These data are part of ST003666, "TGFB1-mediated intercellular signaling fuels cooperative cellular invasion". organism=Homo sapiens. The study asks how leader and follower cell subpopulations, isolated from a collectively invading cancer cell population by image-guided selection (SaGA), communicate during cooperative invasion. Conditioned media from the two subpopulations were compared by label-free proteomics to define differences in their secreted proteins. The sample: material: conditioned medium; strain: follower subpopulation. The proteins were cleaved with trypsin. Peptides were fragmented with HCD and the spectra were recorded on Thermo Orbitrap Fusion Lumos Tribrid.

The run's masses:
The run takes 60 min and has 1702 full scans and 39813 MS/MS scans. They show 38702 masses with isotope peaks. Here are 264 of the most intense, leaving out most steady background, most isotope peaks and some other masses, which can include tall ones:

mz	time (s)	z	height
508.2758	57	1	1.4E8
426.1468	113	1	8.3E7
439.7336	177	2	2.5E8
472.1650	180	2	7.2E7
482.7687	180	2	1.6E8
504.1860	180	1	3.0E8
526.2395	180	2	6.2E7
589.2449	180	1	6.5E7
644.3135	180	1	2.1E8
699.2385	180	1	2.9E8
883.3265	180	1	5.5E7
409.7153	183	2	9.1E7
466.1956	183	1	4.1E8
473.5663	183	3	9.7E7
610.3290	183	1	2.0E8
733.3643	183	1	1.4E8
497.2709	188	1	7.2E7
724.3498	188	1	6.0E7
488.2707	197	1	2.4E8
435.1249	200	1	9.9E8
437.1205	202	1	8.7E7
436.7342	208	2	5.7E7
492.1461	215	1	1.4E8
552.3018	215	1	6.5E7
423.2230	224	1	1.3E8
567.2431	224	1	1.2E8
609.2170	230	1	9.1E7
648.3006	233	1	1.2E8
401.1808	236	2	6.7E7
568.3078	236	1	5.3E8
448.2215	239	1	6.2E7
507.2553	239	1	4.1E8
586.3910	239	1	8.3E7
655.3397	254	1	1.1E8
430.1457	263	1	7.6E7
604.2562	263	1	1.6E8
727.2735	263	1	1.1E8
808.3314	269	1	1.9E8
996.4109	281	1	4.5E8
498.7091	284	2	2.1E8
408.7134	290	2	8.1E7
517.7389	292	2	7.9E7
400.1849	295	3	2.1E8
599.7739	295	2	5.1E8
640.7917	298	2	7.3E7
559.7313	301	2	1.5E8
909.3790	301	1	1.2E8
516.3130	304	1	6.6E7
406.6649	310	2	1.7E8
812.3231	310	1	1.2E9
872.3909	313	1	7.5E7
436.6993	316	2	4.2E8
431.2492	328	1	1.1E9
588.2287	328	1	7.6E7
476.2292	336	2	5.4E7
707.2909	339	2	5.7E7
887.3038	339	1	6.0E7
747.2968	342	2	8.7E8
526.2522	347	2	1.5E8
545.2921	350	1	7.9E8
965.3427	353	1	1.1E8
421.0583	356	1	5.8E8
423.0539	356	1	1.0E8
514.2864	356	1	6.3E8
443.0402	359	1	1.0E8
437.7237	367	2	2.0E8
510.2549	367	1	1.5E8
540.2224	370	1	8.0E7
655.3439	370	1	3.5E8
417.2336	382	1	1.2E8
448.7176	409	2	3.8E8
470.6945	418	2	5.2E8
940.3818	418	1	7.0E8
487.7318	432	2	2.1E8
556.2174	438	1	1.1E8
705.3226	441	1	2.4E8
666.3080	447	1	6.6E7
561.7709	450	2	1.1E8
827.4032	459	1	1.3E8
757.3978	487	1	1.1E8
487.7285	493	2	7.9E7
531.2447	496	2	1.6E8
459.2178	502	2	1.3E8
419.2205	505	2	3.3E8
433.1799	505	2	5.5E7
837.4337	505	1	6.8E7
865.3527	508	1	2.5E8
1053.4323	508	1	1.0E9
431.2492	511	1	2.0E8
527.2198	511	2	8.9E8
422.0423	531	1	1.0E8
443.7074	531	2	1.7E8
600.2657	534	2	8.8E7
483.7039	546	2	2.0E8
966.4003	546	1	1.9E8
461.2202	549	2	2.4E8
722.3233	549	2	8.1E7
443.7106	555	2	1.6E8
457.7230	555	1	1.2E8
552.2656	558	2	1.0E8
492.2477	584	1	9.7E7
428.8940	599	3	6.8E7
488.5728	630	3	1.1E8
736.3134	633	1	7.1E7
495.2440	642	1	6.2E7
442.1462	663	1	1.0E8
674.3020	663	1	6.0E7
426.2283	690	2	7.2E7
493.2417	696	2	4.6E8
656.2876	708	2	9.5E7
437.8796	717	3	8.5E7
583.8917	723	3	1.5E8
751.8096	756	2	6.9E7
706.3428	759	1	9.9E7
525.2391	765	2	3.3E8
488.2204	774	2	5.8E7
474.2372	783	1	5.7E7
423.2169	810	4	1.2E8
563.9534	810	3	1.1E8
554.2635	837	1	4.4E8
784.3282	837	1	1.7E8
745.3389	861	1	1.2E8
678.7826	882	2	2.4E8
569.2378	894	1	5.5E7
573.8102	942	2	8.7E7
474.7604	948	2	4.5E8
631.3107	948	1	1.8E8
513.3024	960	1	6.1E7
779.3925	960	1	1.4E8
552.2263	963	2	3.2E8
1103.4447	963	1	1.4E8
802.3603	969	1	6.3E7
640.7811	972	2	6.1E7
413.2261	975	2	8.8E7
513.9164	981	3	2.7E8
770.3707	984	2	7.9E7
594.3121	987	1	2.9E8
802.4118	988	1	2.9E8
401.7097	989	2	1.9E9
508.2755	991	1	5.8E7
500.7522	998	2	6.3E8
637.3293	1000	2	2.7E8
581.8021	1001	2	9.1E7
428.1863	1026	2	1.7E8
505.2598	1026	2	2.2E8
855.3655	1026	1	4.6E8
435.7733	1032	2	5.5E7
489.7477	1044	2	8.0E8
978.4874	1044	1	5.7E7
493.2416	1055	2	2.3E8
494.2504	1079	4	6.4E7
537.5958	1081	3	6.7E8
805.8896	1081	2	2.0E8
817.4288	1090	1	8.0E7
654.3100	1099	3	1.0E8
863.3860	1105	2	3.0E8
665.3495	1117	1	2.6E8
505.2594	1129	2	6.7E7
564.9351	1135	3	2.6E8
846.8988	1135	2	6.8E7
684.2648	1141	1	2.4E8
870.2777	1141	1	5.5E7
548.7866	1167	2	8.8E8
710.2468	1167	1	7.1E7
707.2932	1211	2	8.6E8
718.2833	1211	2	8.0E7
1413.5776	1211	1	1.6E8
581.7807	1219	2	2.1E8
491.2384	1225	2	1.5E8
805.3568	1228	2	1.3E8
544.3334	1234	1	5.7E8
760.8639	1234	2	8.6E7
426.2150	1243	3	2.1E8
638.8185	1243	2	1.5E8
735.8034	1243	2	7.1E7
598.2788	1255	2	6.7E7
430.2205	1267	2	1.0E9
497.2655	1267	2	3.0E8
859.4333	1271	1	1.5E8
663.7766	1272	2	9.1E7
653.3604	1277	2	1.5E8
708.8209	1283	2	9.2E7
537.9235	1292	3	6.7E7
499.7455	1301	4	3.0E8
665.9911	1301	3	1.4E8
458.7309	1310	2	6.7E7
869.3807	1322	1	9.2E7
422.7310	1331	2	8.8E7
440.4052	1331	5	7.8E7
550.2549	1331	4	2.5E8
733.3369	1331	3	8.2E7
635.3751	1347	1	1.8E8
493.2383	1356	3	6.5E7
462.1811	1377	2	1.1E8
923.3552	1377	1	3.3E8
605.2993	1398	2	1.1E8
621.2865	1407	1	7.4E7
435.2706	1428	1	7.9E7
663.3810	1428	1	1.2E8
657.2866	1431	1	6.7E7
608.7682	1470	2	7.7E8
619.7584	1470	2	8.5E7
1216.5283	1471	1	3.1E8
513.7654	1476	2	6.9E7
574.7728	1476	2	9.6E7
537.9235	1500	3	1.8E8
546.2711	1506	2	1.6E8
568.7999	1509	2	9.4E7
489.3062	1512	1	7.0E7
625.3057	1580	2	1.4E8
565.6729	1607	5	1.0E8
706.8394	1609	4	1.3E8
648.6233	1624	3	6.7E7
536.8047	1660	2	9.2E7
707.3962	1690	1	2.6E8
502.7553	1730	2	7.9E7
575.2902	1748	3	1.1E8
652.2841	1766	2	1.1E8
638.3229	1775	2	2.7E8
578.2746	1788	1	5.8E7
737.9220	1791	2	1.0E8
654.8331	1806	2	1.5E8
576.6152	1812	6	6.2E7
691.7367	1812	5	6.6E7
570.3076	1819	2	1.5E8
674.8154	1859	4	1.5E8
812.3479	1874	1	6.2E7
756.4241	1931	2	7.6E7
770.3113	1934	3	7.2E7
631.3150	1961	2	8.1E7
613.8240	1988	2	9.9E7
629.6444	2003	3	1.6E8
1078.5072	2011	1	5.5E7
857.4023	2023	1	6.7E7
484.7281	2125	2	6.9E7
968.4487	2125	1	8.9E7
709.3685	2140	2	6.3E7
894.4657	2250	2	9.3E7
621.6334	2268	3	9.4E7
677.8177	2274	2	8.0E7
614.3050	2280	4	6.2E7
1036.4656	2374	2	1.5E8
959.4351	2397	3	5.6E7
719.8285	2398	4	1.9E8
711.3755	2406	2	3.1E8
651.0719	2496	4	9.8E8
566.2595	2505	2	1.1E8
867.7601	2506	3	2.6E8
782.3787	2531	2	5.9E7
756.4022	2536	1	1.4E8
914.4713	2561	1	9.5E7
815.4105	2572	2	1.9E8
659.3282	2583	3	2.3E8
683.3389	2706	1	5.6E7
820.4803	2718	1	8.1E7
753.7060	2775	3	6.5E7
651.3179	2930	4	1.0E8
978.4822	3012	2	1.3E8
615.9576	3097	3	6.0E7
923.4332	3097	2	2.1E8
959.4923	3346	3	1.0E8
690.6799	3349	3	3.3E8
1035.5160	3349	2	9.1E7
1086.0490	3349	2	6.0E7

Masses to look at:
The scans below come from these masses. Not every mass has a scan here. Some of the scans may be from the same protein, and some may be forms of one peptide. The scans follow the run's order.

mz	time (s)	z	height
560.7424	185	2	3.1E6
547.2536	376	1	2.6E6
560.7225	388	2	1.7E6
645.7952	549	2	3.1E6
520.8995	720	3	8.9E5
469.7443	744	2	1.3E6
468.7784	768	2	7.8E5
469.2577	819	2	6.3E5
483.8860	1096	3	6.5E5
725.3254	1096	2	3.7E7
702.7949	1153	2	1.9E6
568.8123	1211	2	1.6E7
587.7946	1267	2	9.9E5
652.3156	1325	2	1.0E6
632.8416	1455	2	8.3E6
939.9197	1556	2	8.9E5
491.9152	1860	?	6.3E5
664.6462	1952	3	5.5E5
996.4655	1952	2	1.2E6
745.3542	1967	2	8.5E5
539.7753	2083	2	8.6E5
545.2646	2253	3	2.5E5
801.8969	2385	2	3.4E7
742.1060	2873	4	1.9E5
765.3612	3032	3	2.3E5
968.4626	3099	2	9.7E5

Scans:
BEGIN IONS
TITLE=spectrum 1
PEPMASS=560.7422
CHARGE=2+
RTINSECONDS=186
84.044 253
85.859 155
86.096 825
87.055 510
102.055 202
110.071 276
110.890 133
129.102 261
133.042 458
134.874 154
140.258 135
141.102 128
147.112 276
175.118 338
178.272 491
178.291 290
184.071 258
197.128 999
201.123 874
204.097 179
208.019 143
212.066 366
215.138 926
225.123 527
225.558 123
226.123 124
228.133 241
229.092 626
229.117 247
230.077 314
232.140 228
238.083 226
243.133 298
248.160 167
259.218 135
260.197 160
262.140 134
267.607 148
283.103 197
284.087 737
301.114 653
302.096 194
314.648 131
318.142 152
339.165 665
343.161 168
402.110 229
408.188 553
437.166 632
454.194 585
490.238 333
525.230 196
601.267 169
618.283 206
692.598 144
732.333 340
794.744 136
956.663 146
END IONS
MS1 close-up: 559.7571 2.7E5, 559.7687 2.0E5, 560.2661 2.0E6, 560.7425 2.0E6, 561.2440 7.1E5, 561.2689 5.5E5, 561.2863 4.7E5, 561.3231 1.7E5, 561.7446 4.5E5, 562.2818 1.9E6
Peak annotations:
- 84.044: immonium Q-17
- 86.096: immonium L/I
- 87.055: immonium N
- 133.042: immonium C(cam)
- 175.118: y1
- 201.123: a2
- 229.117: b2
- 232.140: y2
- 490.238: y5
- 601.267: y6-17
- 618.283: y6
- 732.333: y7
Proposed sequence: DLC[+57.0215]NQGNSGR 0.90

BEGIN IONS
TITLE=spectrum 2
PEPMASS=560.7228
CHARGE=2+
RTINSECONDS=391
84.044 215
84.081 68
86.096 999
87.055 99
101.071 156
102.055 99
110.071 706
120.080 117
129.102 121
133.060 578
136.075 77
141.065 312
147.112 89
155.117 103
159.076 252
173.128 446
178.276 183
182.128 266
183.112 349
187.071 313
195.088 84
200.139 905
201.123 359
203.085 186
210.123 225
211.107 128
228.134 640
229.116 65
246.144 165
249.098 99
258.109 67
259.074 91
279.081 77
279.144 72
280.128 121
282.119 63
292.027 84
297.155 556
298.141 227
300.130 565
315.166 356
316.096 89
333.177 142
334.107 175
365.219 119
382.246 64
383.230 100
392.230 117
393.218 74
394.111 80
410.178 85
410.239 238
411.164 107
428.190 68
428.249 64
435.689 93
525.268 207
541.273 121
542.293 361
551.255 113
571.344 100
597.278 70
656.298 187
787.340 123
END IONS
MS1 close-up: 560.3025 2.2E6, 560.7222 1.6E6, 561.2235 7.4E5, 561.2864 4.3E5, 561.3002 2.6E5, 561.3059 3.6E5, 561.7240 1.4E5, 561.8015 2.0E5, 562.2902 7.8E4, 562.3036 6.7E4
Peak annotations:
- 84.044: immonium E-18
- 86.096: immonium L/I
- 101.071: immonium Q
- 102.055: immonium E
- 110.071: immonium H
- 159.076: a2
- 187.071: b2
- 282.119: y3-18
- 300.130: y3
- 316.096: b3-18
- 334.107: b3
- 394.111: int. M[+15.9949]MD
- 410.178: y4-18
- 411.164: y4-17
- 428.190: y4
- 541.273: y5
- 656.298: y6
- 787.340: y7
Proposed sequence: GEM[+15.9949]MDLQHGS 0.99

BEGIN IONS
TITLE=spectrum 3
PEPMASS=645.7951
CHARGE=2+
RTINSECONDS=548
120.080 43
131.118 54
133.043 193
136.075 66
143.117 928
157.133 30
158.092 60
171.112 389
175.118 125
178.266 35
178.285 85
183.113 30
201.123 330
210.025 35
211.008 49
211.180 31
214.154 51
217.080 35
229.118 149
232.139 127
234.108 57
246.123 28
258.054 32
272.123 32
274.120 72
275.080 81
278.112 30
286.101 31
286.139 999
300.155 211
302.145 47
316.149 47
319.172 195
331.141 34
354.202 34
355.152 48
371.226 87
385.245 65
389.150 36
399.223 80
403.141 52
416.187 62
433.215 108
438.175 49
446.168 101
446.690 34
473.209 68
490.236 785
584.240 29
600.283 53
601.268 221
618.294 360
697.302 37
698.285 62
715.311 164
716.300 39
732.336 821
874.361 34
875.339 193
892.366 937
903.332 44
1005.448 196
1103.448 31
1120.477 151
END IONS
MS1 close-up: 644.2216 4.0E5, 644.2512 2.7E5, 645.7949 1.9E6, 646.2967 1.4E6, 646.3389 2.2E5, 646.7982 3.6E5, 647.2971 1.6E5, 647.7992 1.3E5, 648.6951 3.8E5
Against scan 1, the neutral mass is about 170.11 Da heavier. Shared peaks include that scan's y1, y2, y5, y6 and y7. Moved by the same mass: scan 1's b2 to 399.223 (b4 here).
Peak annotations:
- 133.043: immonium C(cam)
- 143.117: a2
- 158.092: y1-17
- 171.112: b2
- 175.118: y1
- 201.123: int. LD-28
- 229.118: int. LD
- 232.139: y2
- 274.120: int. LC[+57.0215]
- 275.080: int. C[+57.0215]N
- 286.139: b3
- 302.145: y3-17
- 319.172: y3
- 371.226: a4
- 389.150: int. DLC[+57.0215]
- 399.223: b4
- 403.141: int. C[+57.0215]NQ
- 416.187: y4-17
- 433.215: y4
- 438.175: y8-17^2+
- 446.690: y8^2+
- 473.209: y5-17
- 490.236: y5
- 600.283: y6-18
- 601.268: y6-17
- 618.294: y6
- 715.311: y7-17
- 732.336: y7
- 874.361: y8-18
- 875.339: y8-17
- 892.366: y8
- 1005.448: y9
- 1103.448: y10-17
- 1120.477: y10
Proposed sequence: GLDLC[+57.0215]NQGNSGR 0.99

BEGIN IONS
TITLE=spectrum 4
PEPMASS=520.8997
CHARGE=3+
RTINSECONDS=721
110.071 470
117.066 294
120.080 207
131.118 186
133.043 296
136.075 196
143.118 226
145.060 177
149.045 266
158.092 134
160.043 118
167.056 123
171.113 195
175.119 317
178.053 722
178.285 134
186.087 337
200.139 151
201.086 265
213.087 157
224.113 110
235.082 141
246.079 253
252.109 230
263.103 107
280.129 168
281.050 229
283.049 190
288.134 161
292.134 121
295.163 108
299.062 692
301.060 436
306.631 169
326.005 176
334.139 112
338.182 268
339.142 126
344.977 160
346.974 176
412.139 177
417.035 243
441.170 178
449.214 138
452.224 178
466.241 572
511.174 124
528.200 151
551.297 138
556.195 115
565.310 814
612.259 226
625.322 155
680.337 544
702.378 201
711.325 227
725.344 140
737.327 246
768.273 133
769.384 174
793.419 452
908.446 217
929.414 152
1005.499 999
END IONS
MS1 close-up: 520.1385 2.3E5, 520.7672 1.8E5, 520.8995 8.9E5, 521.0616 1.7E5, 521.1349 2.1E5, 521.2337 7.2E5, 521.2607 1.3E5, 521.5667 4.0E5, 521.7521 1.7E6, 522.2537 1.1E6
Peak annotations:
- 110.071: immonium H
- 117.066: a2
- 133.043: immonium C(cam)
- 136.075: immonium Y
- 145.060: b2
- 158.092: y1-17
- 175.119: y1
- 338.182: y2
- 412.139: int. C[+57.0215]NH
- 449.214: y3-17
- 466.241: y3
- 528.200: a5
- 556.195: b5
- 565.310: y4
- 612.259: b11^2+
- 680.337: y5
- 737.327: y12^2+
- 768.273: b7
- 793.419: y6
- 908.446: y7
- 1005.499: y8
Proposed sequence: SGC[+57.0215]NHPDLDVQYR 0.99

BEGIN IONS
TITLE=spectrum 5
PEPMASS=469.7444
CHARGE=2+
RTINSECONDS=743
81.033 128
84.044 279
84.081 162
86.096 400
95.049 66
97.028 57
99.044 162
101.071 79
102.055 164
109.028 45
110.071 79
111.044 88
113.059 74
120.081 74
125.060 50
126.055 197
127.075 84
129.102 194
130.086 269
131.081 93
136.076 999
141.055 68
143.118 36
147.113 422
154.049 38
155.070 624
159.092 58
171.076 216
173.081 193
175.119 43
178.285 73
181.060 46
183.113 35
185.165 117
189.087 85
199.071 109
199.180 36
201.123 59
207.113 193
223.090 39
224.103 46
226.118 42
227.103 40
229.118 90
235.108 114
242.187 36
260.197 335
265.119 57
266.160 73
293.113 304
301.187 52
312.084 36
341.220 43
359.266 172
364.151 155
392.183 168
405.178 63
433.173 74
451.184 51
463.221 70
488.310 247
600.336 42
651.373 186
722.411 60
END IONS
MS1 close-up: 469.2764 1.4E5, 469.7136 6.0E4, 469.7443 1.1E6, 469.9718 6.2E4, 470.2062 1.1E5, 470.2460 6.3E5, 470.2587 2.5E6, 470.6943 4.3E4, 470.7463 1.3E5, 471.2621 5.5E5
Peak annotations:
- 84.044: immonium E-18
- 84.081: immonium K-17
- 86.096: immonium L/I
- 102.055: a1
- 129.102: y1-18
- 130.086: y1-17
- 136.076: immonium Y
- 147.113: y1
- 189.087: a2
- 199.071: b2-18
- 201.123: int. EV-28
- 207.113: int. AY-28
- 229.118: int. EV
- 235.108: int. AY
- 242.187: y2-18
- 260.197: y2
- 265.119: int. YE-28
- 293.113: int. YE
- 359.266: y3
- 364.151: int. AYE
- 392.183: int. YEV
- 433.173: b4-18
- 451.184: b4
- 463.221: int. AYEV
- 488.310: y4
- 651.373: y5
- 722.411: y6
Proposed sequence: ESAYEVIK 0.99

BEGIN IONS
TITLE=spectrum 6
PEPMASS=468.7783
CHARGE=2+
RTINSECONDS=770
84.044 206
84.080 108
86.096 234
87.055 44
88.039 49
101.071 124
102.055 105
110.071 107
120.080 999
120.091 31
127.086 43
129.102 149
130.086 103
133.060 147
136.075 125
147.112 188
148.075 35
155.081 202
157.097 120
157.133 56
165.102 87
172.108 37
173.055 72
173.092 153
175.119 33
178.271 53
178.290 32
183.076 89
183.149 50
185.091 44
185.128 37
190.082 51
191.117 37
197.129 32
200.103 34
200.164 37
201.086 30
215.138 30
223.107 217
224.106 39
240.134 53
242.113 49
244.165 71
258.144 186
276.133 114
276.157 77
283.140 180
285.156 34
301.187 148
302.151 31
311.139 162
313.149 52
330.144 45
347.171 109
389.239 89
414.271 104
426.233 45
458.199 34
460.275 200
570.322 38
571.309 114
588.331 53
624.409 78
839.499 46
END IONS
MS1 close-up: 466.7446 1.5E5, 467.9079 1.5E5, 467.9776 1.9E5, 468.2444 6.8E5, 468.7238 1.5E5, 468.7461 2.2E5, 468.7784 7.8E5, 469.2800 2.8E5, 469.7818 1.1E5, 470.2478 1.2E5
Peak annotations:
- 84.080: immonium K-17
- 86.096: immonium L/I
- 129.102: y1-18
- 130.086: y1-17
- 147.112: y1
- 157.097: a2
- 185.091: b2
- 224.106: b3-18
- 242.113: b3
- 244.165: y2
- 285.156: a4
- 301.187: y3
- 313.149: b4
- 414.271: y4
- 624.409: y6
- 839.499: y9
Proposed sequence: PSGAPIIGPK 0.90

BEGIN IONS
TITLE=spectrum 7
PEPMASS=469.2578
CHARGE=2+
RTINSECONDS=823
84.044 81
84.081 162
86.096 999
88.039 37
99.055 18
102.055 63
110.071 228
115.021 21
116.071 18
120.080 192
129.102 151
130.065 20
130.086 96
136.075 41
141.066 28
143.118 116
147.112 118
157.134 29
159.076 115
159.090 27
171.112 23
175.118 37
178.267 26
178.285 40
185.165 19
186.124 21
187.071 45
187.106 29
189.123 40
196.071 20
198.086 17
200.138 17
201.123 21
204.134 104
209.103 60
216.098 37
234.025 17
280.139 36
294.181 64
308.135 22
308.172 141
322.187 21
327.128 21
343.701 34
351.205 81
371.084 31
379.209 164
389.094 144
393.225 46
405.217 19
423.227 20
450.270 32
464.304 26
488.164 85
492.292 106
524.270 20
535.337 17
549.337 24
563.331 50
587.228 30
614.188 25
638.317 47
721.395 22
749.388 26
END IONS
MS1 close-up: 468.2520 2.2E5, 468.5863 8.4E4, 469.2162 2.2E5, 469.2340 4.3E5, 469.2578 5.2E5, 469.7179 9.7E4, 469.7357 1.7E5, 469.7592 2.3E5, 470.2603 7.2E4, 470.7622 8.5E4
Peak annotations:
- 84.044: immonium E-18
- 86.096: immonium L/I
- 102.055: immonium E
- 110.071: immonium H
- 143.118: a2
- 159.076: int. EG-28
- 171.112: b2
- 187.071: int. EG
- 189.123: y2
- 209.103: int. AH
- 280.139: int. AHA
- 308.172: b3
- 322.187: int. HAL
- 379.209: b4
- 393.225: int. AHAL
- 492.292: b5
- 535.337: a6
- 563.331: b6
- 721.395: a8
- 749.388: b8
Proposed sequence: VAHALAEGLG 0.98

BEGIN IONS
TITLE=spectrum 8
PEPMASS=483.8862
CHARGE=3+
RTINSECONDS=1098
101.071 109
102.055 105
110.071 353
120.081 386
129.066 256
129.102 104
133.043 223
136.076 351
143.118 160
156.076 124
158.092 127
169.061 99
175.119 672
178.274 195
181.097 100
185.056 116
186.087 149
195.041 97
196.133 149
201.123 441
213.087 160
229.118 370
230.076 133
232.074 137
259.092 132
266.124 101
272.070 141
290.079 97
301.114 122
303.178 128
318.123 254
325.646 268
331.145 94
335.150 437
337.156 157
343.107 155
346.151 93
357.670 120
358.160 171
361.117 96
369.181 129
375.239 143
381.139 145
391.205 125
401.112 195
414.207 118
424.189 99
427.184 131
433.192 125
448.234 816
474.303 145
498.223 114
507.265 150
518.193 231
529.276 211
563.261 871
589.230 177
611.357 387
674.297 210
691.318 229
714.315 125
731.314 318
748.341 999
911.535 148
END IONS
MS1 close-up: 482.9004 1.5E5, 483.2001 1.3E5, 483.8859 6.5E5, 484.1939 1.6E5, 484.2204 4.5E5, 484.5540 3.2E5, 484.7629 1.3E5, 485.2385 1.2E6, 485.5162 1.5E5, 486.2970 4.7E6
Peak annotations:
- 101.071: immonium Q
- 102.055: immonium E
- 133.043: immonium C(cam)
- 158.092: y1-17
- 175.119: y1
- 186.087: int. GQ
- 201.123: a2
- 229.118: b2
- 232.074: int. C[+57.0215]A
- 259.092: int. EE
- 272.070: int. EC[+57.0215]-18
- 290.079: int. EC[+57.0215]
- 301.114: int. GQD
- 318.123: y2-17
- 335.150: y2
- 337.156: y5-18^2+
- 343.107: int. EC[+57.0215]A-18
- 358.160: b3
- 361.117: int. EC[+57.0215]A
- 448.234: y3
- 518.193: b4
- 563.261: y4
- 589.230: b5
- 674.297: y5-17
- 691.318: y5
- 731.314: y6-17
- 748.341: y6
Proposed sequence: VEEC[+57.0215]ALGQDLC[+57.0215]R 0.99

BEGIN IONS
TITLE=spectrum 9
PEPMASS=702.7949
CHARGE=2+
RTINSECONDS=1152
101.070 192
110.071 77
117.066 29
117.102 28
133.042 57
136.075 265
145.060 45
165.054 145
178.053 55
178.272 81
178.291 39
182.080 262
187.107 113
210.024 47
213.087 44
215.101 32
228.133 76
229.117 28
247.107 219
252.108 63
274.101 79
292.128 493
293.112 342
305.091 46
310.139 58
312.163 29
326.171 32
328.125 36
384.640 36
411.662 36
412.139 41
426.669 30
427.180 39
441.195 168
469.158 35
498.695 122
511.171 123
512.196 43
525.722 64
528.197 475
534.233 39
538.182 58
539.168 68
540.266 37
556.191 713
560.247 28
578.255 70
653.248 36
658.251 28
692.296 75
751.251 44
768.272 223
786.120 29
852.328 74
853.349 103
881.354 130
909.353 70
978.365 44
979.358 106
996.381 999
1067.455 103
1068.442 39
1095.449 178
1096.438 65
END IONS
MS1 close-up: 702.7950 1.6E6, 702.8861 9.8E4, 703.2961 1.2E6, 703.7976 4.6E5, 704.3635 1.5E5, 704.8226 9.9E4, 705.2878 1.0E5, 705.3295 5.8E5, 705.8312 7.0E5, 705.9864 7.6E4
Against scan 4, the neutral mass is about 156.10 Da lighter. Shared peaks include scan 4's b2, b5 and b7. Moved by the same mass: scan 4's y2 to 182.080 (y1 here), y3 to 310.139 (y2 here).
Peak annotations:
- 101.070: immonium Q
- 110.071: immonium H
- 117.066: a2
- 133.042: immonium C(cam)
- 136.075: immonium Y
- 145.060: b2
- 182.080: y1
- 187.107: int. DV-28
- 213.087: int. PD
- 215.101: int. DV
- 228.133: int. VQ
- 229.117: int. DL
- 252.108: int. NH
- 292.128: y2-18
- 293.112: y2-17
- 305.091: b3
- 310.139: y2
- 326.171: int. PDL
- 384.640: b7^2+
- 412.139: int. C[+57.0215]NH
- 441.195: int. PDLD
- 469.158: int. GC[+57.0215]NH
- 498.695: b9^2+
- 528.197: a5
- 538.182: b5-18
- 539.168: b5-17
- 540.266: int. PDLDV
- 556.191: b5
- 653.248: b6
- 751.251: b7-17
- 768.272: b7
- 881.354: b8
- 978.365: b9-18
- 979.358: b9-17
- 996.381: b9
- 1067.455: a10
- 1095.449: b10
Proposed sequence: SGC[+57.0215]NHPDLDVQY 0.99

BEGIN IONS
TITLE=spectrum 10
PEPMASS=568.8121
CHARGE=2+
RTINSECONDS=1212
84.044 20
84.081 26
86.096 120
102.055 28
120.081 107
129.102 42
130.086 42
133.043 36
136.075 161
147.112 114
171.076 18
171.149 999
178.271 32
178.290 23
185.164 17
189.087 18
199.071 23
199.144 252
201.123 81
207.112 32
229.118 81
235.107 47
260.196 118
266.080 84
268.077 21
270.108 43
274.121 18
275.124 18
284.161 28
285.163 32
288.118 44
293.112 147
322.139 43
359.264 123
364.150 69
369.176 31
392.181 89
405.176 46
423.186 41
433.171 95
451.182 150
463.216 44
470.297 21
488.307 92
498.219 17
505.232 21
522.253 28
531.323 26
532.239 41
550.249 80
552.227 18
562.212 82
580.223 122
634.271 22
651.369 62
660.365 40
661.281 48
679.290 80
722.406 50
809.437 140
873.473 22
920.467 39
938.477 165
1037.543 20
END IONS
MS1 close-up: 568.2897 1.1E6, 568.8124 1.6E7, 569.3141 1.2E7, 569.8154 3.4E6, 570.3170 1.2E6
Against scan 5, the neutral mass is about 198.14 Da heavier. Shared peaks include that scan's y1, y2, y3, y4, y5 and y6.
Peak annotations:
- 84.044: immonium E-18
- 84.081: immonium K-17
- 86.096: immonium L/I
- 102.055: immonium E
- 129.102: y1-18
- 130.086: y1-17
- 136.075: immonium Y
- 147.112: y1
- 171.149: a2
- 199.144: b2
- 201.123: int. VE-28
- 207.112: int. AY-28
- 229.118: int. VE
- 235.107: int. AY
- 260.196: y2
- 270.108: int. ESA-18
- 288.118: int. ESA
- 293.112: int. YE
- 322.139: int. SAY
- 359.264: y3
- 364.150: int. AYE
- 392.181: int. YEV
- 451.182: int. ESAY
- 463.216: int. AYEV
- 470.297: y4-18
- 488.307: y4
- 651.369: y5
- 722.406: y6
- 809.437: y7
- 920.467: y8-18
- 938.477: y8
- 1037.543: y9
Proposed sequence: VVESAYEVIK 0.99

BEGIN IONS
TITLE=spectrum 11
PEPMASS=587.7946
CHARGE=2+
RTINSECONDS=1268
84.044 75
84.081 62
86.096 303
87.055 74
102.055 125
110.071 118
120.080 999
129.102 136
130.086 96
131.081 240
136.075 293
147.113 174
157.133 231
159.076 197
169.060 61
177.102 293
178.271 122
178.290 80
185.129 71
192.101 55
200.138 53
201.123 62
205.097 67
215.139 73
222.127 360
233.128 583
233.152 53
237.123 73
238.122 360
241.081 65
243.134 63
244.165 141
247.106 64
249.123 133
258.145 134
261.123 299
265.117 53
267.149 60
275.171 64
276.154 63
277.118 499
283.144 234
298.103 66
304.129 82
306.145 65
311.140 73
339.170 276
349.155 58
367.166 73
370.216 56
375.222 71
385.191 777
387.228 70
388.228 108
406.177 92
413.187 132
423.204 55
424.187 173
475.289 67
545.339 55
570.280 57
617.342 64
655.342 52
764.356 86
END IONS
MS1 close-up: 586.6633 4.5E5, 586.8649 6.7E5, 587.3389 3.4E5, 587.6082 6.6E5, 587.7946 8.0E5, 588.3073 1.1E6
Peak annotations:
- 84.044: immonium E-18
- 84.081: immonium K-17
- 86.096: immonium L/I
- 102.055: a1
- 129.102: y1-18
- 130.086: y1-17
- 147.113: y1
- 159.076: a2
- 169.060: b2-18
- 258.145: y2-18
- 276.154: y2
- 298.103: b3-18
- 375.222: y3
- 617.342: y5
Proposed sequence: EGEELELVEK 0.75

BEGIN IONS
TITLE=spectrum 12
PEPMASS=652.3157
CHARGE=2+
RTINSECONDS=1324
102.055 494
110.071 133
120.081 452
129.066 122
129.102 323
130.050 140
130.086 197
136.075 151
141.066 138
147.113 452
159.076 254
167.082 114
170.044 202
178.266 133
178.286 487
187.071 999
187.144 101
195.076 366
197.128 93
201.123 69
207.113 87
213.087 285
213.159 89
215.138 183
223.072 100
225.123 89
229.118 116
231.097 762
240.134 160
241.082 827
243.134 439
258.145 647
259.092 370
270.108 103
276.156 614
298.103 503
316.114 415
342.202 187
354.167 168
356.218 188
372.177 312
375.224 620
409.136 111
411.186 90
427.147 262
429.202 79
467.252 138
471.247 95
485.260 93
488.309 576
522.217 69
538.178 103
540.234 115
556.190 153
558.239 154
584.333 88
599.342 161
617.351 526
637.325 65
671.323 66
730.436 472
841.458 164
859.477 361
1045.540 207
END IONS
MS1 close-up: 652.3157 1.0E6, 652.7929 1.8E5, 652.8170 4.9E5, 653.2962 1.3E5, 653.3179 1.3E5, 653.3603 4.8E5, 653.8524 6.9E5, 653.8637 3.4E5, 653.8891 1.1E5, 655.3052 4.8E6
Peak annotations:
- 102.055: a1
- 129.102: y1-18
- 130.086: y1-17
- 147.113: y1
- 159.076: int. EG-28
- 187.071: int. EG
- 201.123: int. VE-28
- 213.159: int. LV
- 215.138: int. EL-28
- 225.123: int. EL-18
- 229.118: int. VE
- 231.097: a2
- 241.082: b2-18
- 243.134: int. EL
- 258.145: y2-18
- 259.092: b2
- 276.156: y2
- 298.103: b3-18
- 316.114: b3
- 342.202: int. ELV
- 354.167: int. EEL-18
- 356.218: int. LEL
- 372.177: int. EEL
- 375.224: y3
- 427.147: b4-18
- 429.202: int. GEEL
- 471.247: int. ELVE
- 485.260: int. ELEL
- 488.309: y4
- 556.190: b5-18
- 599.342: y5-18
- 617.351: y5
- 730.436: y6
- 859.477: y7
- 1045.540: y9
Proposed sequence: EEGEELELVEK 0.99

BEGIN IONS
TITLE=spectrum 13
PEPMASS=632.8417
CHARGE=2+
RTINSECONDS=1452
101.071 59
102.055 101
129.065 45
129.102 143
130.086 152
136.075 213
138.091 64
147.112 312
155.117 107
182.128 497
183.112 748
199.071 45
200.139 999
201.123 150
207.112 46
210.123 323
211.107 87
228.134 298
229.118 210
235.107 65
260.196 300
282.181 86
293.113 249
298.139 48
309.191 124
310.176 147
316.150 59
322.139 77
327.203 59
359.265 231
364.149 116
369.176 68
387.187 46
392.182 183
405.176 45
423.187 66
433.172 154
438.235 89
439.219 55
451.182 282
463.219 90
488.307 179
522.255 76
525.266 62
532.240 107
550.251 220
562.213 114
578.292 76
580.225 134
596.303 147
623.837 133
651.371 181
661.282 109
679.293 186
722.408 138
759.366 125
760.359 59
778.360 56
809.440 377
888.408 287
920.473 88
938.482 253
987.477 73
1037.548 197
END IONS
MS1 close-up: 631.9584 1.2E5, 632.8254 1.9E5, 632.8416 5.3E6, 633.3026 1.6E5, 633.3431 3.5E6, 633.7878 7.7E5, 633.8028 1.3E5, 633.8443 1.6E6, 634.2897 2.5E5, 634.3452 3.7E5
Against scan 10, this peptide measures about 128.06 Da heavier. Shared peaks include scan 10's y2, y3, y4, y5, y6, y7, y8 and y9. Shifted by that mass: that scan's b2 to 327.203 (b3 here).
Peak annotations:
- 101.071: a1
- 102.055: immonium E
- 129.102: y1-18
- 130.086: y1-17
- 136.075: immonium Y
- 147.112: y1
- 200.139: a2
- 201.123: int. VE-28
- 207.112: int. AY-28
- 210.123: b2-18
- 211.107: b2-17
- 228.134: b2
- 229.118: int. VE
- 235.107: int. AY
- 260.196: y2
- 293.113: int. YE
- 298.139: int. VES-18
- 309.191: b3-18
- 310.176: b3-17
- 316.150: int. VES
- 322.139: int. SAY
- 327.203: b3
- 359.265: y3
- 364.149: int. AYE
- 387.187: int. VESA
- 392.182: int. YEV
- 438.235: b4-18
- 439.219: b4-17
- 451.182: int. ESAY
- 463.219: int. AYEV
- 488.307: y4
- 525.266: b5-18
- 596.303: b6-18
- 623.837: prec-18^2+
- 651.371: y5
- 722.408: y6
- 759.366: b7-18
- 809.440: y7
- 888.408: b8-18
- 920.473: y8-18
- 938.482: y8
- 987.477: b9-18
- 1037.548: y9
Proposed sequence: QVVESAYEVIK 0.99

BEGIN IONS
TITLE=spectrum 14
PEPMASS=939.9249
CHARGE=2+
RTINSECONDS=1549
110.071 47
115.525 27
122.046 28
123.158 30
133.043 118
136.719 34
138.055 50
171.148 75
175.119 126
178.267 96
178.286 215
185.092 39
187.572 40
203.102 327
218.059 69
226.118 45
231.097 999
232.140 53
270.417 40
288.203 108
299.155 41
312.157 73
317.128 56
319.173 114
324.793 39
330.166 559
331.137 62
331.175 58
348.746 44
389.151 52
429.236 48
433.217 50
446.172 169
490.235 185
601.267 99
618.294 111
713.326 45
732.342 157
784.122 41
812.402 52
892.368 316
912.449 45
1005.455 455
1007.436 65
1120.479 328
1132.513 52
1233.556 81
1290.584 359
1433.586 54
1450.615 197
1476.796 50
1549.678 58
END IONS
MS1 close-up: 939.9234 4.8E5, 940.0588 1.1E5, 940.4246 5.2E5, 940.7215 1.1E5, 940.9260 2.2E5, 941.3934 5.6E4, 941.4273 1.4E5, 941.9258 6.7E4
Compared with scan 3, this peptide measures about 588.26 Da heavier. Recurring here: that scan's y3, y4, y5, y6, y7, y8, y9 and y10.
Peak annotations:
- 133.043: immonium C(cam)
- 175.119: y1
- 203.102: a2
- 218.059: int. C[+57.0215]G
- 231.097: b2
- 232.140: y2
- 312.157: b3-18
- 317.128: int. VC[+57.0215]G
- 319.173: y3
- 330.166: b3
- 389.151: int. DLC[+57.0215]
- 429.236: b4
- 433.217: y4
- 446.172: int. C[+57.0215]GLD
- 490.235: y5
- 601.267: y6-17
- 618.294: y6
- 732.342: y7
- 892.368: y8
- 1005.455: y9
- 1120.479: y10
- 1233.556: y11
- 1290.584: y12
- 1433.586: y13-17
- 1450.615: y13
- 1549.678: y14
Proposed sequence: TEVVC[+57.0215]GLDLC[+57.0215]NQGNSGR 0.99

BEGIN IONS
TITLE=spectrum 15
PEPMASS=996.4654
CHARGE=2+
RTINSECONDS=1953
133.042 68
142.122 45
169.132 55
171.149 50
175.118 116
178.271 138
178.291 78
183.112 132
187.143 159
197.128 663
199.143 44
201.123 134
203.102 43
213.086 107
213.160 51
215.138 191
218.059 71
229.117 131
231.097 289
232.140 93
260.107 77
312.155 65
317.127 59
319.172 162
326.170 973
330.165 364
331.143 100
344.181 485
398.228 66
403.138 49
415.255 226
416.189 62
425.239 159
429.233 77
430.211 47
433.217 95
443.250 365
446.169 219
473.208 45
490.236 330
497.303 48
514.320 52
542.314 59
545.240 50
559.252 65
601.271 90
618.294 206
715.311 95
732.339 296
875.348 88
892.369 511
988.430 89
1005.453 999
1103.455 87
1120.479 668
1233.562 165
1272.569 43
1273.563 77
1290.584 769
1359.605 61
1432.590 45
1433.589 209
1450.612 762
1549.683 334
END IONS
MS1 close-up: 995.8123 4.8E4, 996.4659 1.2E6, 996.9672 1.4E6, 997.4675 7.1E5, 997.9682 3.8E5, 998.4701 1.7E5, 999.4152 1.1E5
Relative to scan 14, this peptide measures about 113.08 Da heavier. Shared peaks include that scan's y7, y8, y9, y10, y11, y12, y13 and y14. Moved by the same mass: scan 14's b2 to 344.181 (b3 here), b3 to 443.250 (b4 here), b4 to 542.314 (b5 here).
Peak annotations:
- 133.042: immonium C(cam)
- 171.149: int. VV-28
- 175.118: y1
- 187.143: a2
- 197.128: b2-18
- 199.143: int. VV
- 201.123: int. EV-28
- 203.102: int. TE-28
- 213.086: int. TE-18
- 215.138: b2
- 218.059: int. C[+57.0215]G
- 229.117: int. EV
- 231.097: int. TE
- 232.140: y2
- 260.107: int. VC[+57.0215]
- 312.155: int. TEV-18
- 317.127: int. VC[+57.0215]G
- 319.172: y3
- 326.170: b3-18
- 330.165: int. TEV
- 331.143: int. C[+57.0215]GL
- 344.181: b3
- 403.138: int. C[+57.0215]NQ
- 415.255: a4
- 416.189: y4-17
- 425.239: b4-18
- 429.233: int. TEVV
- 430.211: int. VC[+57.0215]GL
- 433.217: y4
- 443.250: b4
- 446.169: int. C[+57.0215]GLD
- 473.208: y5-17
- 490.236: y5
- 514.320: a5
- 542.314: b5
- 601.271: y6-17
- 618.294: y6
- 715.311: y7-17
- 732.339: y7
- 875.348: y8-17
- 892.369: y8
- 988.430: y9-17
- 1005.453: y9
- 1103.455: y10-17
- 1120.479: y10
- 1233.562: y11
- 1272.569: y12-18
- 1273.563: y12-17
- 1290.584: y12
- 1433.589: y13-17
- 1450.612: y13
- 1549.683: y14
Proposed sequence: LTEVVC[+57.0215]GLDLC[+57.0215]NQGNSGR 0.99

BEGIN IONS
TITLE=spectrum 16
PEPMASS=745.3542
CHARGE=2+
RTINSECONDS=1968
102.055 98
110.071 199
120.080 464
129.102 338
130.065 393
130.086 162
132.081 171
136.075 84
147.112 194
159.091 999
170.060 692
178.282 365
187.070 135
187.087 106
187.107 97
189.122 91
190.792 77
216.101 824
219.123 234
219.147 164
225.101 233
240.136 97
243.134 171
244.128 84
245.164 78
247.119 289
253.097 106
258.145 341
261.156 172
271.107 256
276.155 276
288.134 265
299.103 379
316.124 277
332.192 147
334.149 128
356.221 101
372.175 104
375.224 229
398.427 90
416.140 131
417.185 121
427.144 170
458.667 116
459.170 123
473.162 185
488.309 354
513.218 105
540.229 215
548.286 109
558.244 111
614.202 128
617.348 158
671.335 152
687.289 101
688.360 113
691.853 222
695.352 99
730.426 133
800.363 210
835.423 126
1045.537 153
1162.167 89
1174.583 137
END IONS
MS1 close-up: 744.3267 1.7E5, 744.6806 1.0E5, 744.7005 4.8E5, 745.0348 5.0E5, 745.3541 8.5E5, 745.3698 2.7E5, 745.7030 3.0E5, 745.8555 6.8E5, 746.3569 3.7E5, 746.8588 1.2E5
Against scan 12, the neutral mass is about 186.08 Da heavier. Shared peaks include that scan's y1, y2, y3, y4, y5, y6 and y9.
Peak annotations:
- 102.055: immonium E
- 129.102: y1-18
- 130.086: y1-17
- 147.112: y1
- 159.091: immonium W
- 258.145: y2-18
- 276.155: y2
- 288.134: a2
- 316.124: b2
- 372.175: int. EEL
- 375.224: y3
- 488.309: y4
- 617.348: y5
- 730.426: y6
- 1045.537: y9
- 1174.583: y10
Proposed sequence: WEEGEELELVEK 0.99

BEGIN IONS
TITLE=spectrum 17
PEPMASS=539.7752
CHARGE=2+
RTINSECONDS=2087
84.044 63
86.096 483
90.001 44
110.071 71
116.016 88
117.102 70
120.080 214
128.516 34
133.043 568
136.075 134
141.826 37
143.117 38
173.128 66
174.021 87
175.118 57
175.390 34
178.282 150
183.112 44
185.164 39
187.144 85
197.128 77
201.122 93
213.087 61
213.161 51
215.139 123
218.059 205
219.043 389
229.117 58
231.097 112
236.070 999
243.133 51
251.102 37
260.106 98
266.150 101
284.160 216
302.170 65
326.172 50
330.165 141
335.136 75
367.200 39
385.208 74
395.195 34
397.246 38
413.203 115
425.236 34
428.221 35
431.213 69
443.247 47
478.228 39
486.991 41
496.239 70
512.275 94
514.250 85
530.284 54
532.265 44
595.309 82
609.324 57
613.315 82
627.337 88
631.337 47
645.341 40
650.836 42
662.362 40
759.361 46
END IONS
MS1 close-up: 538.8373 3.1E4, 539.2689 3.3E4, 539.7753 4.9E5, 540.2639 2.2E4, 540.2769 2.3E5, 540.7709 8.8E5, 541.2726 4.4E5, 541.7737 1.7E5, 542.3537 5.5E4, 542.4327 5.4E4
Peak annotations:
- 84.044: immonium E-18
- 86.096: immonium L/I
- 133.043: immonium C(cam)
- 187.144: a2
- 197.128: b2-18
- 215.139: b2
- 218.059: y2-18
- 236.070: y2
- 284.160: b3-18
- 302.170: b3
- 330.165: int. TEV
- 335.136: y3
- 397.246: b4-18
- 431.213: int. SLTE
- 443.247: int. LTEV
- 627.337: b6-18
- 645.341: b6
- 759.361: y7-18
Proposed sequence: ITSLTEVVC[+57.0215]G 0.99

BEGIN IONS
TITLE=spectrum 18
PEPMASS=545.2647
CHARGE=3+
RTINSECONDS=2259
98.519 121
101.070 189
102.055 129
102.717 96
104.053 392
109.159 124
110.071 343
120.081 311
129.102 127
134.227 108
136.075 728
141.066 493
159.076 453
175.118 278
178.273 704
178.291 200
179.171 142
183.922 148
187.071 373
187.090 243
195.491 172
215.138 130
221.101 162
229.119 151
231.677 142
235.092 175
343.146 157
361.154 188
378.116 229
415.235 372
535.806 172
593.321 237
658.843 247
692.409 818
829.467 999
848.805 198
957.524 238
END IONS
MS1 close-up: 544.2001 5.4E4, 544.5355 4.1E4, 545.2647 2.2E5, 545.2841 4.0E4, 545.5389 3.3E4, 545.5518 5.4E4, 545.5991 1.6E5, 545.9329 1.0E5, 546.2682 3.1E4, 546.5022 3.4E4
Peak annotations:
- 101.070: immonium Q
- 102.055: immonium E
- 104.053: immonium M
- 110.071: immonium H
- 120.081: immonium F
- 159.076: a2
- 175.118: y1
- 187.071: b2
- 229.119: int. DL
- 378.116: int. MMD
- 415.235: y7^2+
- 535.806: y9^2+
- 593.321: y10^2+
- 658.843: y11^2+
- 692.409: y6
- 829.467: y7
- 957.524: y8
Proposed sequence: GEMMDLQHGSLFLR 0.99

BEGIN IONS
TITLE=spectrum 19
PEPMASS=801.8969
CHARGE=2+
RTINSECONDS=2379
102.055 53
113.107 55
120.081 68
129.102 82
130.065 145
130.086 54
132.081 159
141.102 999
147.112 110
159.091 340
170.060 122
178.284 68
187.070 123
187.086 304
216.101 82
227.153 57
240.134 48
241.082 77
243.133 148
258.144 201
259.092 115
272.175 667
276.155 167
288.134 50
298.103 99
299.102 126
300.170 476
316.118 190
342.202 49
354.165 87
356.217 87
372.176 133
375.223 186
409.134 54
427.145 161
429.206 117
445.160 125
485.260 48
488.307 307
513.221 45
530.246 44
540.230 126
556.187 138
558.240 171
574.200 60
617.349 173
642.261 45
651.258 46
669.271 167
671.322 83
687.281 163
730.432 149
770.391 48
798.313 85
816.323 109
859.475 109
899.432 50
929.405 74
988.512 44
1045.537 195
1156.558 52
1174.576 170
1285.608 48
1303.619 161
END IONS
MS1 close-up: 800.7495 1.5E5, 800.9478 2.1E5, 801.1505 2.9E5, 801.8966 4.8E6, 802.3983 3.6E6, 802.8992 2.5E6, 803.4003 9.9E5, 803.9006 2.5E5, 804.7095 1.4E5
Relative to scan 16, this peptide measures about 113.09 Da heavier. The peaks in common include scan 16's y1, y2, y3, y4, y5, y6, y9 and y10.
Peak annotations:
- 102.055: immonium E
- 129.102: y1-18
- 130.086: y1-17
- 147.112: y1
- 159.091: immonium W
- 187.070: int. EG
- 241.082: int. EE-18
- 243.133: int. EL
- 258.144: y2-18
- 259.092: int. EE
- 272.175: a2
- 276.155: y2
- 300.170: b2
- 342.202: int. ELV
- 354.165: int. EEL-18
- 356.217: int. LEL
- 372.176: int. EEL
- 375.223: y3
- 485.260: int. ELEL
- 488.307: y4
- 617.349: y5
- 730.432: y6
- 859.475: y7
- 988.512: y8
- 1045.537: y9
- 1174.576: y10
- 1285.608: y11-18
- 1303.619: y11
Proposed sequence: LWEEGEELELVEK 0.99

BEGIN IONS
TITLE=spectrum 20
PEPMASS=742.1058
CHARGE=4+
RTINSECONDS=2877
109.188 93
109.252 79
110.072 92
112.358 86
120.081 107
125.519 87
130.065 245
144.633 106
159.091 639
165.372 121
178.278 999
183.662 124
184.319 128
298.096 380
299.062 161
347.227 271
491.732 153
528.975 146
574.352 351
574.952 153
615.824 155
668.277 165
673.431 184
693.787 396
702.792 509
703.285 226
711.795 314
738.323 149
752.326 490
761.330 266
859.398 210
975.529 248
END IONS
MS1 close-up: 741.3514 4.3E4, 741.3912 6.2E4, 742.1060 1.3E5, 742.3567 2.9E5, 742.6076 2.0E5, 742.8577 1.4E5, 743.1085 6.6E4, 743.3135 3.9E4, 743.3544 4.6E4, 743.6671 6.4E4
Peak annotations:
- 110.072: immonium H
- 159.091: immonium W
- 298.096: b2
- 347.227: y3
- 574.352: y6
- 615.824: y12-18^2+
- 668.277: b12^2+
- 673.431: y7
- 702.792: b13-18^2+
- 711.795: b13^2+
- 752.326: b14-18^2+
- 761.330: b14^2+
- 859.398: b16^2+
- 975.529: y10
Proposed sequence: C[+57.0215]HGWVLGEHGDSSVPVWSGMNVAGVSLK 0.90

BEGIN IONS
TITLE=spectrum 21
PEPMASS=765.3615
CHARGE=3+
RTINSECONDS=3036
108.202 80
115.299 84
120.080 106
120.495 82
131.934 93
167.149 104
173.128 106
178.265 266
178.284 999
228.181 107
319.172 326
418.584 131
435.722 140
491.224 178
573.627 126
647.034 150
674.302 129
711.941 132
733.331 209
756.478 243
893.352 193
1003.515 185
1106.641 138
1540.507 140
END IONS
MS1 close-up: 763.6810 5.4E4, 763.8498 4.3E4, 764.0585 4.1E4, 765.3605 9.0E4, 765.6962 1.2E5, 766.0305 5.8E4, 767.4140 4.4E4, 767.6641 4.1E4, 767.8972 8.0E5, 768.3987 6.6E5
Peak annotations:
- 319.172: y3
- 491.224: y5
- 733.331: y7
- 893.352: y8
- 1003.515: b9
Proposed sequence: ITSLTEVVC[+57.0215]GLDLC[+57.0215]NQGN[+0.9840]SGR 0.90

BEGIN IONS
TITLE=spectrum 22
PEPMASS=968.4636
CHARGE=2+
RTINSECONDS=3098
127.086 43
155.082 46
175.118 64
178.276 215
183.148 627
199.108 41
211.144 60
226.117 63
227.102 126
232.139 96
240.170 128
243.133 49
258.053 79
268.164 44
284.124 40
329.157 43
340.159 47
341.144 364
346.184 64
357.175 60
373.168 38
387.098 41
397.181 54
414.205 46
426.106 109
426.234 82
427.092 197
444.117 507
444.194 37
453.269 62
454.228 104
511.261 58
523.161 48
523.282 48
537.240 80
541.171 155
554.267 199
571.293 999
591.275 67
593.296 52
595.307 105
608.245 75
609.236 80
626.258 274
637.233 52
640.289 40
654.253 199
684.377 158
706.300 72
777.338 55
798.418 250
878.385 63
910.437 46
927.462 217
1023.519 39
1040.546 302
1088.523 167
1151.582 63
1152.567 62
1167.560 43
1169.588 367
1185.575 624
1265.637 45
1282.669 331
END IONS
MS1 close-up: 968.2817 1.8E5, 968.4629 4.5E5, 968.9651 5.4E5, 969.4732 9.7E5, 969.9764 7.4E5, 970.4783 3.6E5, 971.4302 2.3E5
Peak annotations:
- 127.086: int. GP-28
- 155.082: int. GP
- 175.118: y1
- 183.148: int. PI-28
- 211.144: int. PI
- 226.117: int. PQ
- 232.139: y2
- 243.133: int. LE
- 258.053: b2
- 268.164: int. GPI
- 284.124: int. EGP
- 329.157: y3-17
- 340.159: int. PQN
- 346.184: y3
- 357.175: int. LEN
- 387.098: b3
- 397.181: int. PQNG
- 426.106: b4-18
- 427.092: b4-17
- 444.117: b4
- 453.269: int. PILE
- 454.228: int. ENLP
- 523.161: b5-18
- 541.171: b5
- 554.267: y5-17
- 571.293: y5
- 626.258: a6
- 637.233: b6-17
- 654.253: b6
- 684.377: y6
- 798.418: y7
- 910.437: y8-17
- 927.462: y8
- 1023.519: y9-17
- 1040.546: y9
- 1151.582: y10-18
- 1152.567: y10-17
- 1169.588: y10
- 1265.637: y11-17
- 1282.669: y11
Proposed sequence: C[+57.0215]N[-17.0265]EGPILELENLPQNGR 0.75

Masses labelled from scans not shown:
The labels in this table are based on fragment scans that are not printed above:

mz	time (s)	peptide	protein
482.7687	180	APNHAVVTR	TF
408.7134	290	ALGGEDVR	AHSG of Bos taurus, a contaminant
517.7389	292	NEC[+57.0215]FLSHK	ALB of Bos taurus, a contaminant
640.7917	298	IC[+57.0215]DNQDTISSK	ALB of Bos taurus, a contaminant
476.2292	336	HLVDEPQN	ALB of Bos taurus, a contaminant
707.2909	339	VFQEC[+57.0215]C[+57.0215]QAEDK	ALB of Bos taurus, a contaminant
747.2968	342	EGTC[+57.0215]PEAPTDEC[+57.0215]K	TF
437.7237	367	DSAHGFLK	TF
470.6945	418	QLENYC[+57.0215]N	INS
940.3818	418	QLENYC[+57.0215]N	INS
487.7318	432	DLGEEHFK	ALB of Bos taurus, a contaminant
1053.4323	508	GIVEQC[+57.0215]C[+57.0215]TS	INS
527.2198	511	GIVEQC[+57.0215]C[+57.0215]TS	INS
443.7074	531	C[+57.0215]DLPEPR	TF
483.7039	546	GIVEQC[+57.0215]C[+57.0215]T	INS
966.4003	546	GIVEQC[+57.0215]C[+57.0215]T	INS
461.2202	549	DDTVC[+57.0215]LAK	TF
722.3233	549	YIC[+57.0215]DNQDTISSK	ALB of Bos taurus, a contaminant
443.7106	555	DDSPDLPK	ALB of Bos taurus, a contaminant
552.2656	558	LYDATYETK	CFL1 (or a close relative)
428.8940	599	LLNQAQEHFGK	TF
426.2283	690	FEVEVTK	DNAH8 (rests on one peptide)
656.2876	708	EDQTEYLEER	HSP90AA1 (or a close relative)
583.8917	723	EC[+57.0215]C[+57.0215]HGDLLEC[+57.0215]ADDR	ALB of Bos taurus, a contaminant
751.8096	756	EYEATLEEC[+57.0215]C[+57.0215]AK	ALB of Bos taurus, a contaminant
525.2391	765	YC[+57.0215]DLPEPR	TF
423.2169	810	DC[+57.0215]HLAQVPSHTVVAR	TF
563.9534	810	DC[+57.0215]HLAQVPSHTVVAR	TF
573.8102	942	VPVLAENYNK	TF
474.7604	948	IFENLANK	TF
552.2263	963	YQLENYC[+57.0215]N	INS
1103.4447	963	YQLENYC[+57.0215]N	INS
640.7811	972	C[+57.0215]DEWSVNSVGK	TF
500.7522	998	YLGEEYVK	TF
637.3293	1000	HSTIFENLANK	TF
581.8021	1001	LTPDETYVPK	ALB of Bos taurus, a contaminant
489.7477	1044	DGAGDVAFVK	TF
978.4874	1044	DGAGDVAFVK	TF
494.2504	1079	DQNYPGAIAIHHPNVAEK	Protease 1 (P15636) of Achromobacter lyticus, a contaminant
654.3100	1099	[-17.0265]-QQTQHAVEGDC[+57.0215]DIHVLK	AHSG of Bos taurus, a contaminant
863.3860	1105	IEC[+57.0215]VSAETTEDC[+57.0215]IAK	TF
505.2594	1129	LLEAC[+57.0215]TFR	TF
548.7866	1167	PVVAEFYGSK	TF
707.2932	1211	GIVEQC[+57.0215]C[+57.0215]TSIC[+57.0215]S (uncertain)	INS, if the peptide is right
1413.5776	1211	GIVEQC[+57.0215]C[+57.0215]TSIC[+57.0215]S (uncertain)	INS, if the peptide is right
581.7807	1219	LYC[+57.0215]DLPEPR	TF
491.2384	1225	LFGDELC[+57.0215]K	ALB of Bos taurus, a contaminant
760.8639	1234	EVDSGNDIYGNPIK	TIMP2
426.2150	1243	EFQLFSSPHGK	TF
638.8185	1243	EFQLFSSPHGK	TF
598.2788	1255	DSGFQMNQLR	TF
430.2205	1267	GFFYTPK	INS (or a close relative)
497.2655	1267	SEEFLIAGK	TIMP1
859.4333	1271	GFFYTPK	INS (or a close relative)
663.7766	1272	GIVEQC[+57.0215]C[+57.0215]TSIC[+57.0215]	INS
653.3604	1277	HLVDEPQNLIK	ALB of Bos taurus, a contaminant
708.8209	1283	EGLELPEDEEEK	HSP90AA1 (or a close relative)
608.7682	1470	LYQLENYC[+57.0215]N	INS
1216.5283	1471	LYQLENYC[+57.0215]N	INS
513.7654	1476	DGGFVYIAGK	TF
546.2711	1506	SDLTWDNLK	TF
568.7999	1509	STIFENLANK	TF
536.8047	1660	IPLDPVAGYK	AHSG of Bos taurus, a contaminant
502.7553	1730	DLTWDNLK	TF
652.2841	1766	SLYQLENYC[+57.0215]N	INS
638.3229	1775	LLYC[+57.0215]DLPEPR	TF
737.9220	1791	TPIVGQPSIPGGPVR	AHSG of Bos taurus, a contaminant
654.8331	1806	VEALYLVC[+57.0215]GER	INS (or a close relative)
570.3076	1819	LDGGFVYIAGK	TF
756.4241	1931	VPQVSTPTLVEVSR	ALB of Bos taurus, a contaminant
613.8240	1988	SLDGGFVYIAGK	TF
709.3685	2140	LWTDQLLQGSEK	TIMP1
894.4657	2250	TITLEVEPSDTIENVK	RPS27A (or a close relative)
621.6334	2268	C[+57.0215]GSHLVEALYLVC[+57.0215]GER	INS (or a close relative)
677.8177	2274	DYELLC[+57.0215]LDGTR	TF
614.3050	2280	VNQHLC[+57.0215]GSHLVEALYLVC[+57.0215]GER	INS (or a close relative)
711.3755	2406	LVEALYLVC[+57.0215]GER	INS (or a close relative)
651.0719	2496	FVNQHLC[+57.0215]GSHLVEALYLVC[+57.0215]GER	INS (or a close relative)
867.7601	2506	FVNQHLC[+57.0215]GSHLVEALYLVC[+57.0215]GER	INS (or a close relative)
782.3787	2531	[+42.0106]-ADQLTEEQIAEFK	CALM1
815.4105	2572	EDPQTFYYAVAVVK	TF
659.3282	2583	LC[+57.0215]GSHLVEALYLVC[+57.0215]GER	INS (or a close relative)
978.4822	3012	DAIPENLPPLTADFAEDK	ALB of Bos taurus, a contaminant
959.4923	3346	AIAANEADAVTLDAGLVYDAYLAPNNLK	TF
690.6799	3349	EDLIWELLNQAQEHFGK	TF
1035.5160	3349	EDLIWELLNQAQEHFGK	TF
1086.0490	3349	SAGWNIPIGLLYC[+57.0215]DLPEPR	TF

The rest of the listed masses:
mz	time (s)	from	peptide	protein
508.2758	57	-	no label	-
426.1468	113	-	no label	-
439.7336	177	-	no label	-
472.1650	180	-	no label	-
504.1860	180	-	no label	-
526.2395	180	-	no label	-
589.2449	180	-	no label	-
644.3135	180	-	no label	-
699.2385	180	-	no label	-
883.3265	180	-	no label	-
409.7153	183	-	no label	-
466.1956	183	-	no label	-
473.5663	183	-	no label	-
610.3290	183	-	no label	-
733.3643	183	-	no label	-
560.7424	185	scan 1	DLC[+57.0215]NQGNSGR	PLAUR
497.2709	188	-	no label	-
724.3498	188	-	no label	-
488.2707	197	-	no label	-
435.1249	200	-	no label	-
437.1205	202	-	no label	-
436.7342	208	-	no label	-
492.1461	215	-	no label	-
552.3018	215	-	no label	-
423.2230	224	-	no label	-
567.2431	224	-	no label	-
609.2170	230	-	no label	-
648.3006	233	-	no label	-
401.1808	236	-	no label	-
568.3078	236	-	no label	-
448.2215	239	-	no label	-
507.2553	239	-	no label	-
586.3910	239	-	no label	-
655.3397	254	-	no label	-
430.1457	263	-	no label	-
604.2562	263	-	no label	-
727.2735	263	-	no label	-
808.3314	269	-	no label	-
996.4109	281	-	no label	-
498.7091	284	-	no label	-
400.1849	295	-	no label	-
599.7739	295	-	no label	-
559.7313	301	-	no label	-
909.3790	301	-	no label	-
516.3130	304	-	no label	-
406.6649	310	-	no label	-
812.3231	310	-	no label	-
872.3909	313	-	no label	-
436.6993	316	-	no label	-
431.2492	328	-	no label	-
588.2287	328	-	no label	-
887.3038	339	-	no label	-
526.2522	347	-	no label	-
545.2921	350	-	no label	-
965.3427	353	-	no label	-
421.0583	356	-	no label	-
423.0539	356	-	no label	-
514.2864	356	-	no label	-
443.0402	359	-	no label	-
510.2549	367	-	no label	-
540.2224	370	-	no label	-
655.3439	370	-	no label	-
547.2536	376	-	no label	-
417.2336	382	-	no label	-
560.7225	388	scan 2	GEM[+15.9949]MDLQHGS	LDHA (or a close relative)
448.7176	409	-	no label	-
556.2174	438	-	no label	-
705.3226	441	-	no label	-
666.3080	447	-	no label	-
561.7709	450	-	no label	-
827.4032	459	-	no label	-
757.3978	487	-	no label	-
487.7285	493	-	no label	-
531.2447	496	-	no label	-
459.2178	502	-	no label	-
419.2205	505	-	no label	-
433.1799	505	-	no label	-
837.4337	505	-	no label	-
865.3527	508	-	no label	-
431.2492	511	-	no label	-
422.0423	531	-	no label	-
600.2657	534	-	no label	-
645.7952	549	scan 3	GLDLC[+57.0215]NQGNSGR	PLAUR
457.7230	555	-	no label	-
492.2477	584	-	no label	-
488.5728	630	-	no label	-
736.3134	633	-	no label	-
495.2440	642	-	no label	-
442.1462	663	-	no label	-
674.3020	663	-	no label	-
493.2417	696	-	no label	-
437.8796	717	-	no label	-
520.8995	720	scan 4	SGC[+57.0215]NHPDLDVQYR	PLAUR
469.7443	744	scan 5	ESAYEVIK	LDHA (or a close relative)
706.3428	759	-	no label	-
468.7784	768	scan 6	PSGAPIIGPK	-
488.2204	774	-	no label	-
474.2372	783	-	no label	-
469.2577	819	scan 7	VAHALAEGLG	TPI1
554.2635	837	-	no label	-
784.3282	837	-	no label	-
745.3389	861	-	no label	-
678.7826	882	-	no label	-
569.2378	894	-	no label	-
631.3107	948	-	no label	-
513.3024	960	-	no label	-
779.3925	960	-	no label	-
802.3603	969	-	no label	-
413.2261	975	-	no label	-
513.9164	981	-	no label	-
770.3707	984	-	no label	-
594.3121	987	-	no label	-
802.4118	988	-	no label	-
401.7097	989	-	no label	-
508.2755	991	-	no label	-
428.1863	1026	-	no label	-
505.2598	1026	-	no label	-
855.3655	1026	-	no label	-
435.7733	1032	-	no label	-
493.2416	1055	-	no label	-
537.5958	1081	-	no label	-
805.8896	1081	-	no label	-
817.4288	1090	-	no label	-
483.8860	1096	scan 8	VEEC[+57.0215]ALGQDLC[+57.0215]R	PLAUR
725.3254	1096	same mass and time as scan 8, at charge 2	VEEC[+57.0215]ALGQDLC[+57.0215]R	PLAUR
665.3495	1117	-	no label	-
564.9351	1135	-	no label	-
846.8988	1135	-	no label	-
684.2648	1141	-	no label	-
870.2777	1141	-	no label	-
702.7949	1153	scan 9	SGC[+57.0215]NHPDLDVQY	PLAUR
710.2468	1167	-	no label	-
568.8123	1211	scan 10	VVESAYEVIK	LDHA (or a close relative)
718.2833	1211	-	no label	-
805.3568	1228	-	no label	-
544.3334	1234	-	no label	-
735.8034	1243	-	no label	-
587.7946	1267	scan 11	EGEELELVEK (uncertain)	PLAUR, if the peptide is right
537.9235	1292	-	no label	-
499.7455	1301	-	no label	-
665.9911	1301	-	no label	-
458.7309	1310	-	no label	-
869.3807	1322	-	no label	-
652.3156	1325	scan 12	EEGEELELVEK	PLAUR
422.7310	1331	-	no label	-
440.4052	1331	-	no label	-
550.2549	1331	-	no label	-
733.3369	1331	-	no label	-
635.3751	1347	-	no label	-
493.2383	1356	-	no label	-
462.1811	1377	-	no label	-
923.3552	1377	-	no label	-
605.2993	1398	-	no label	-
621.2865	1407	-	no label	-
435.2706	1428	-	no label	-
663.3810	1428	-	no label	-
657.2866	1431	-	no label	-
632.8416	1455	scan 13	QVVESAYEVIK	LDHA
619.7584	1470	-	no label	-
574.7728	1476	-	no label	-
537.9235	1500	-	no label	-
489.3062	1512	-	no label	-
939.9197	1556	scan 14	TEVVC[+57.0215]GLDLC[+57.0215]NQGNSGR	PLAUR
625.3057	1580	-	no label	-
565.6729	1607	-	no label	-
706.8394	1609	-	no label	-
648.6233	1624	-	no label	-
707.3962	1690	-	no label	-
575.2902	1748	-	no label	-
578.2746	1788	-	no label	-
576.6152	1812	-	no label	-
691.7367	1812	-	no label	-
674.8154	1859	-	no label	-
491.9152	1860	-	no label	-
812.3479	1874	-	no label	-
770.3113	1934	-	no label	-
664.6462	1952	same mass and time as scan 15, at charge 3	LTEVVC[+57.0215]GLDLC[+57.0215]NQGNSGR	PLAUR
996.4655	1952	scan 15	LTEVVC[+57.0215]GLDLC[+57.0215]NQGNSGR	PLAUR
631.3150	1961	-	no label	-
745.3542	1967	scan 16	WEEGEELELVEK	PLAUR
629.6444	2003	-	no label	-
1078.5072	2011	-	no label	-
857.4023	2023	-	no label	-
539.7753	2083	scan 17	ITSLTEVVC[+57.0215]G	PLAUR
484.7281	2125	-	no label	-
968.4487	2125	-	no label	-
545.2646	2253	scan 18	GEMMDLQHGSLFLR	LDHA
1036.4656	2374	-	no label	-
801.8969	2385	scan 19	LWEEGEELELVEK	PLAUR
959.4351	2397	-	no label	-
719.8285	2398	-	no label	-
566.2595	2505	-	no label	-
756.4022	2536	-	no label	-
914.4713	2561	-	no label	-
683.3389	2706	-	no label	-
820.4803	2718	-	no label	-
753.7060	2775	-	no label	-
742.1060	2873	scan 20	C[+57.0215]HGWVLGEHGDSSVPVWSGMNVAGVSLK	LDHA
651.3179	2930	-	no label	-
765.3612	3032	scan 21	ITSLTEVVC[+57.0215]GLDLC[+57.0215]NQGN[+0.9840]SGR	PLAUR
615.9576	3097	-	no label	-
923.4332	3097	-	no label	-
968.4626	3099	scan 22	C[+57.0215]N[-17.0265]EGPILELENLPQNGR (uncertain)	PLAUR, if the peptide is right

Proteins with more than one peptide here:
- Scans 1, 3, 4, 8, 9, 12, 14, 15, 16, 17, 19 and 21: 12 peptides of Urokinase plasminogen activator surface receptor (PLAUR, Q03405). These scans cover residues 36-47, 53-65, 85-105 and 291-303 of its 335 residues. Scans 11 and 22 may belong here too.
- Scans 2, 5, 10, 13, 18 and 20: 6 peptides of L-lactate dehydrogenase A chain (LDHA, P00338). These scans cover residues 60-73, 185-212 and 233-243 of its 332 residues. 3 of the peptides could also come from a close relative.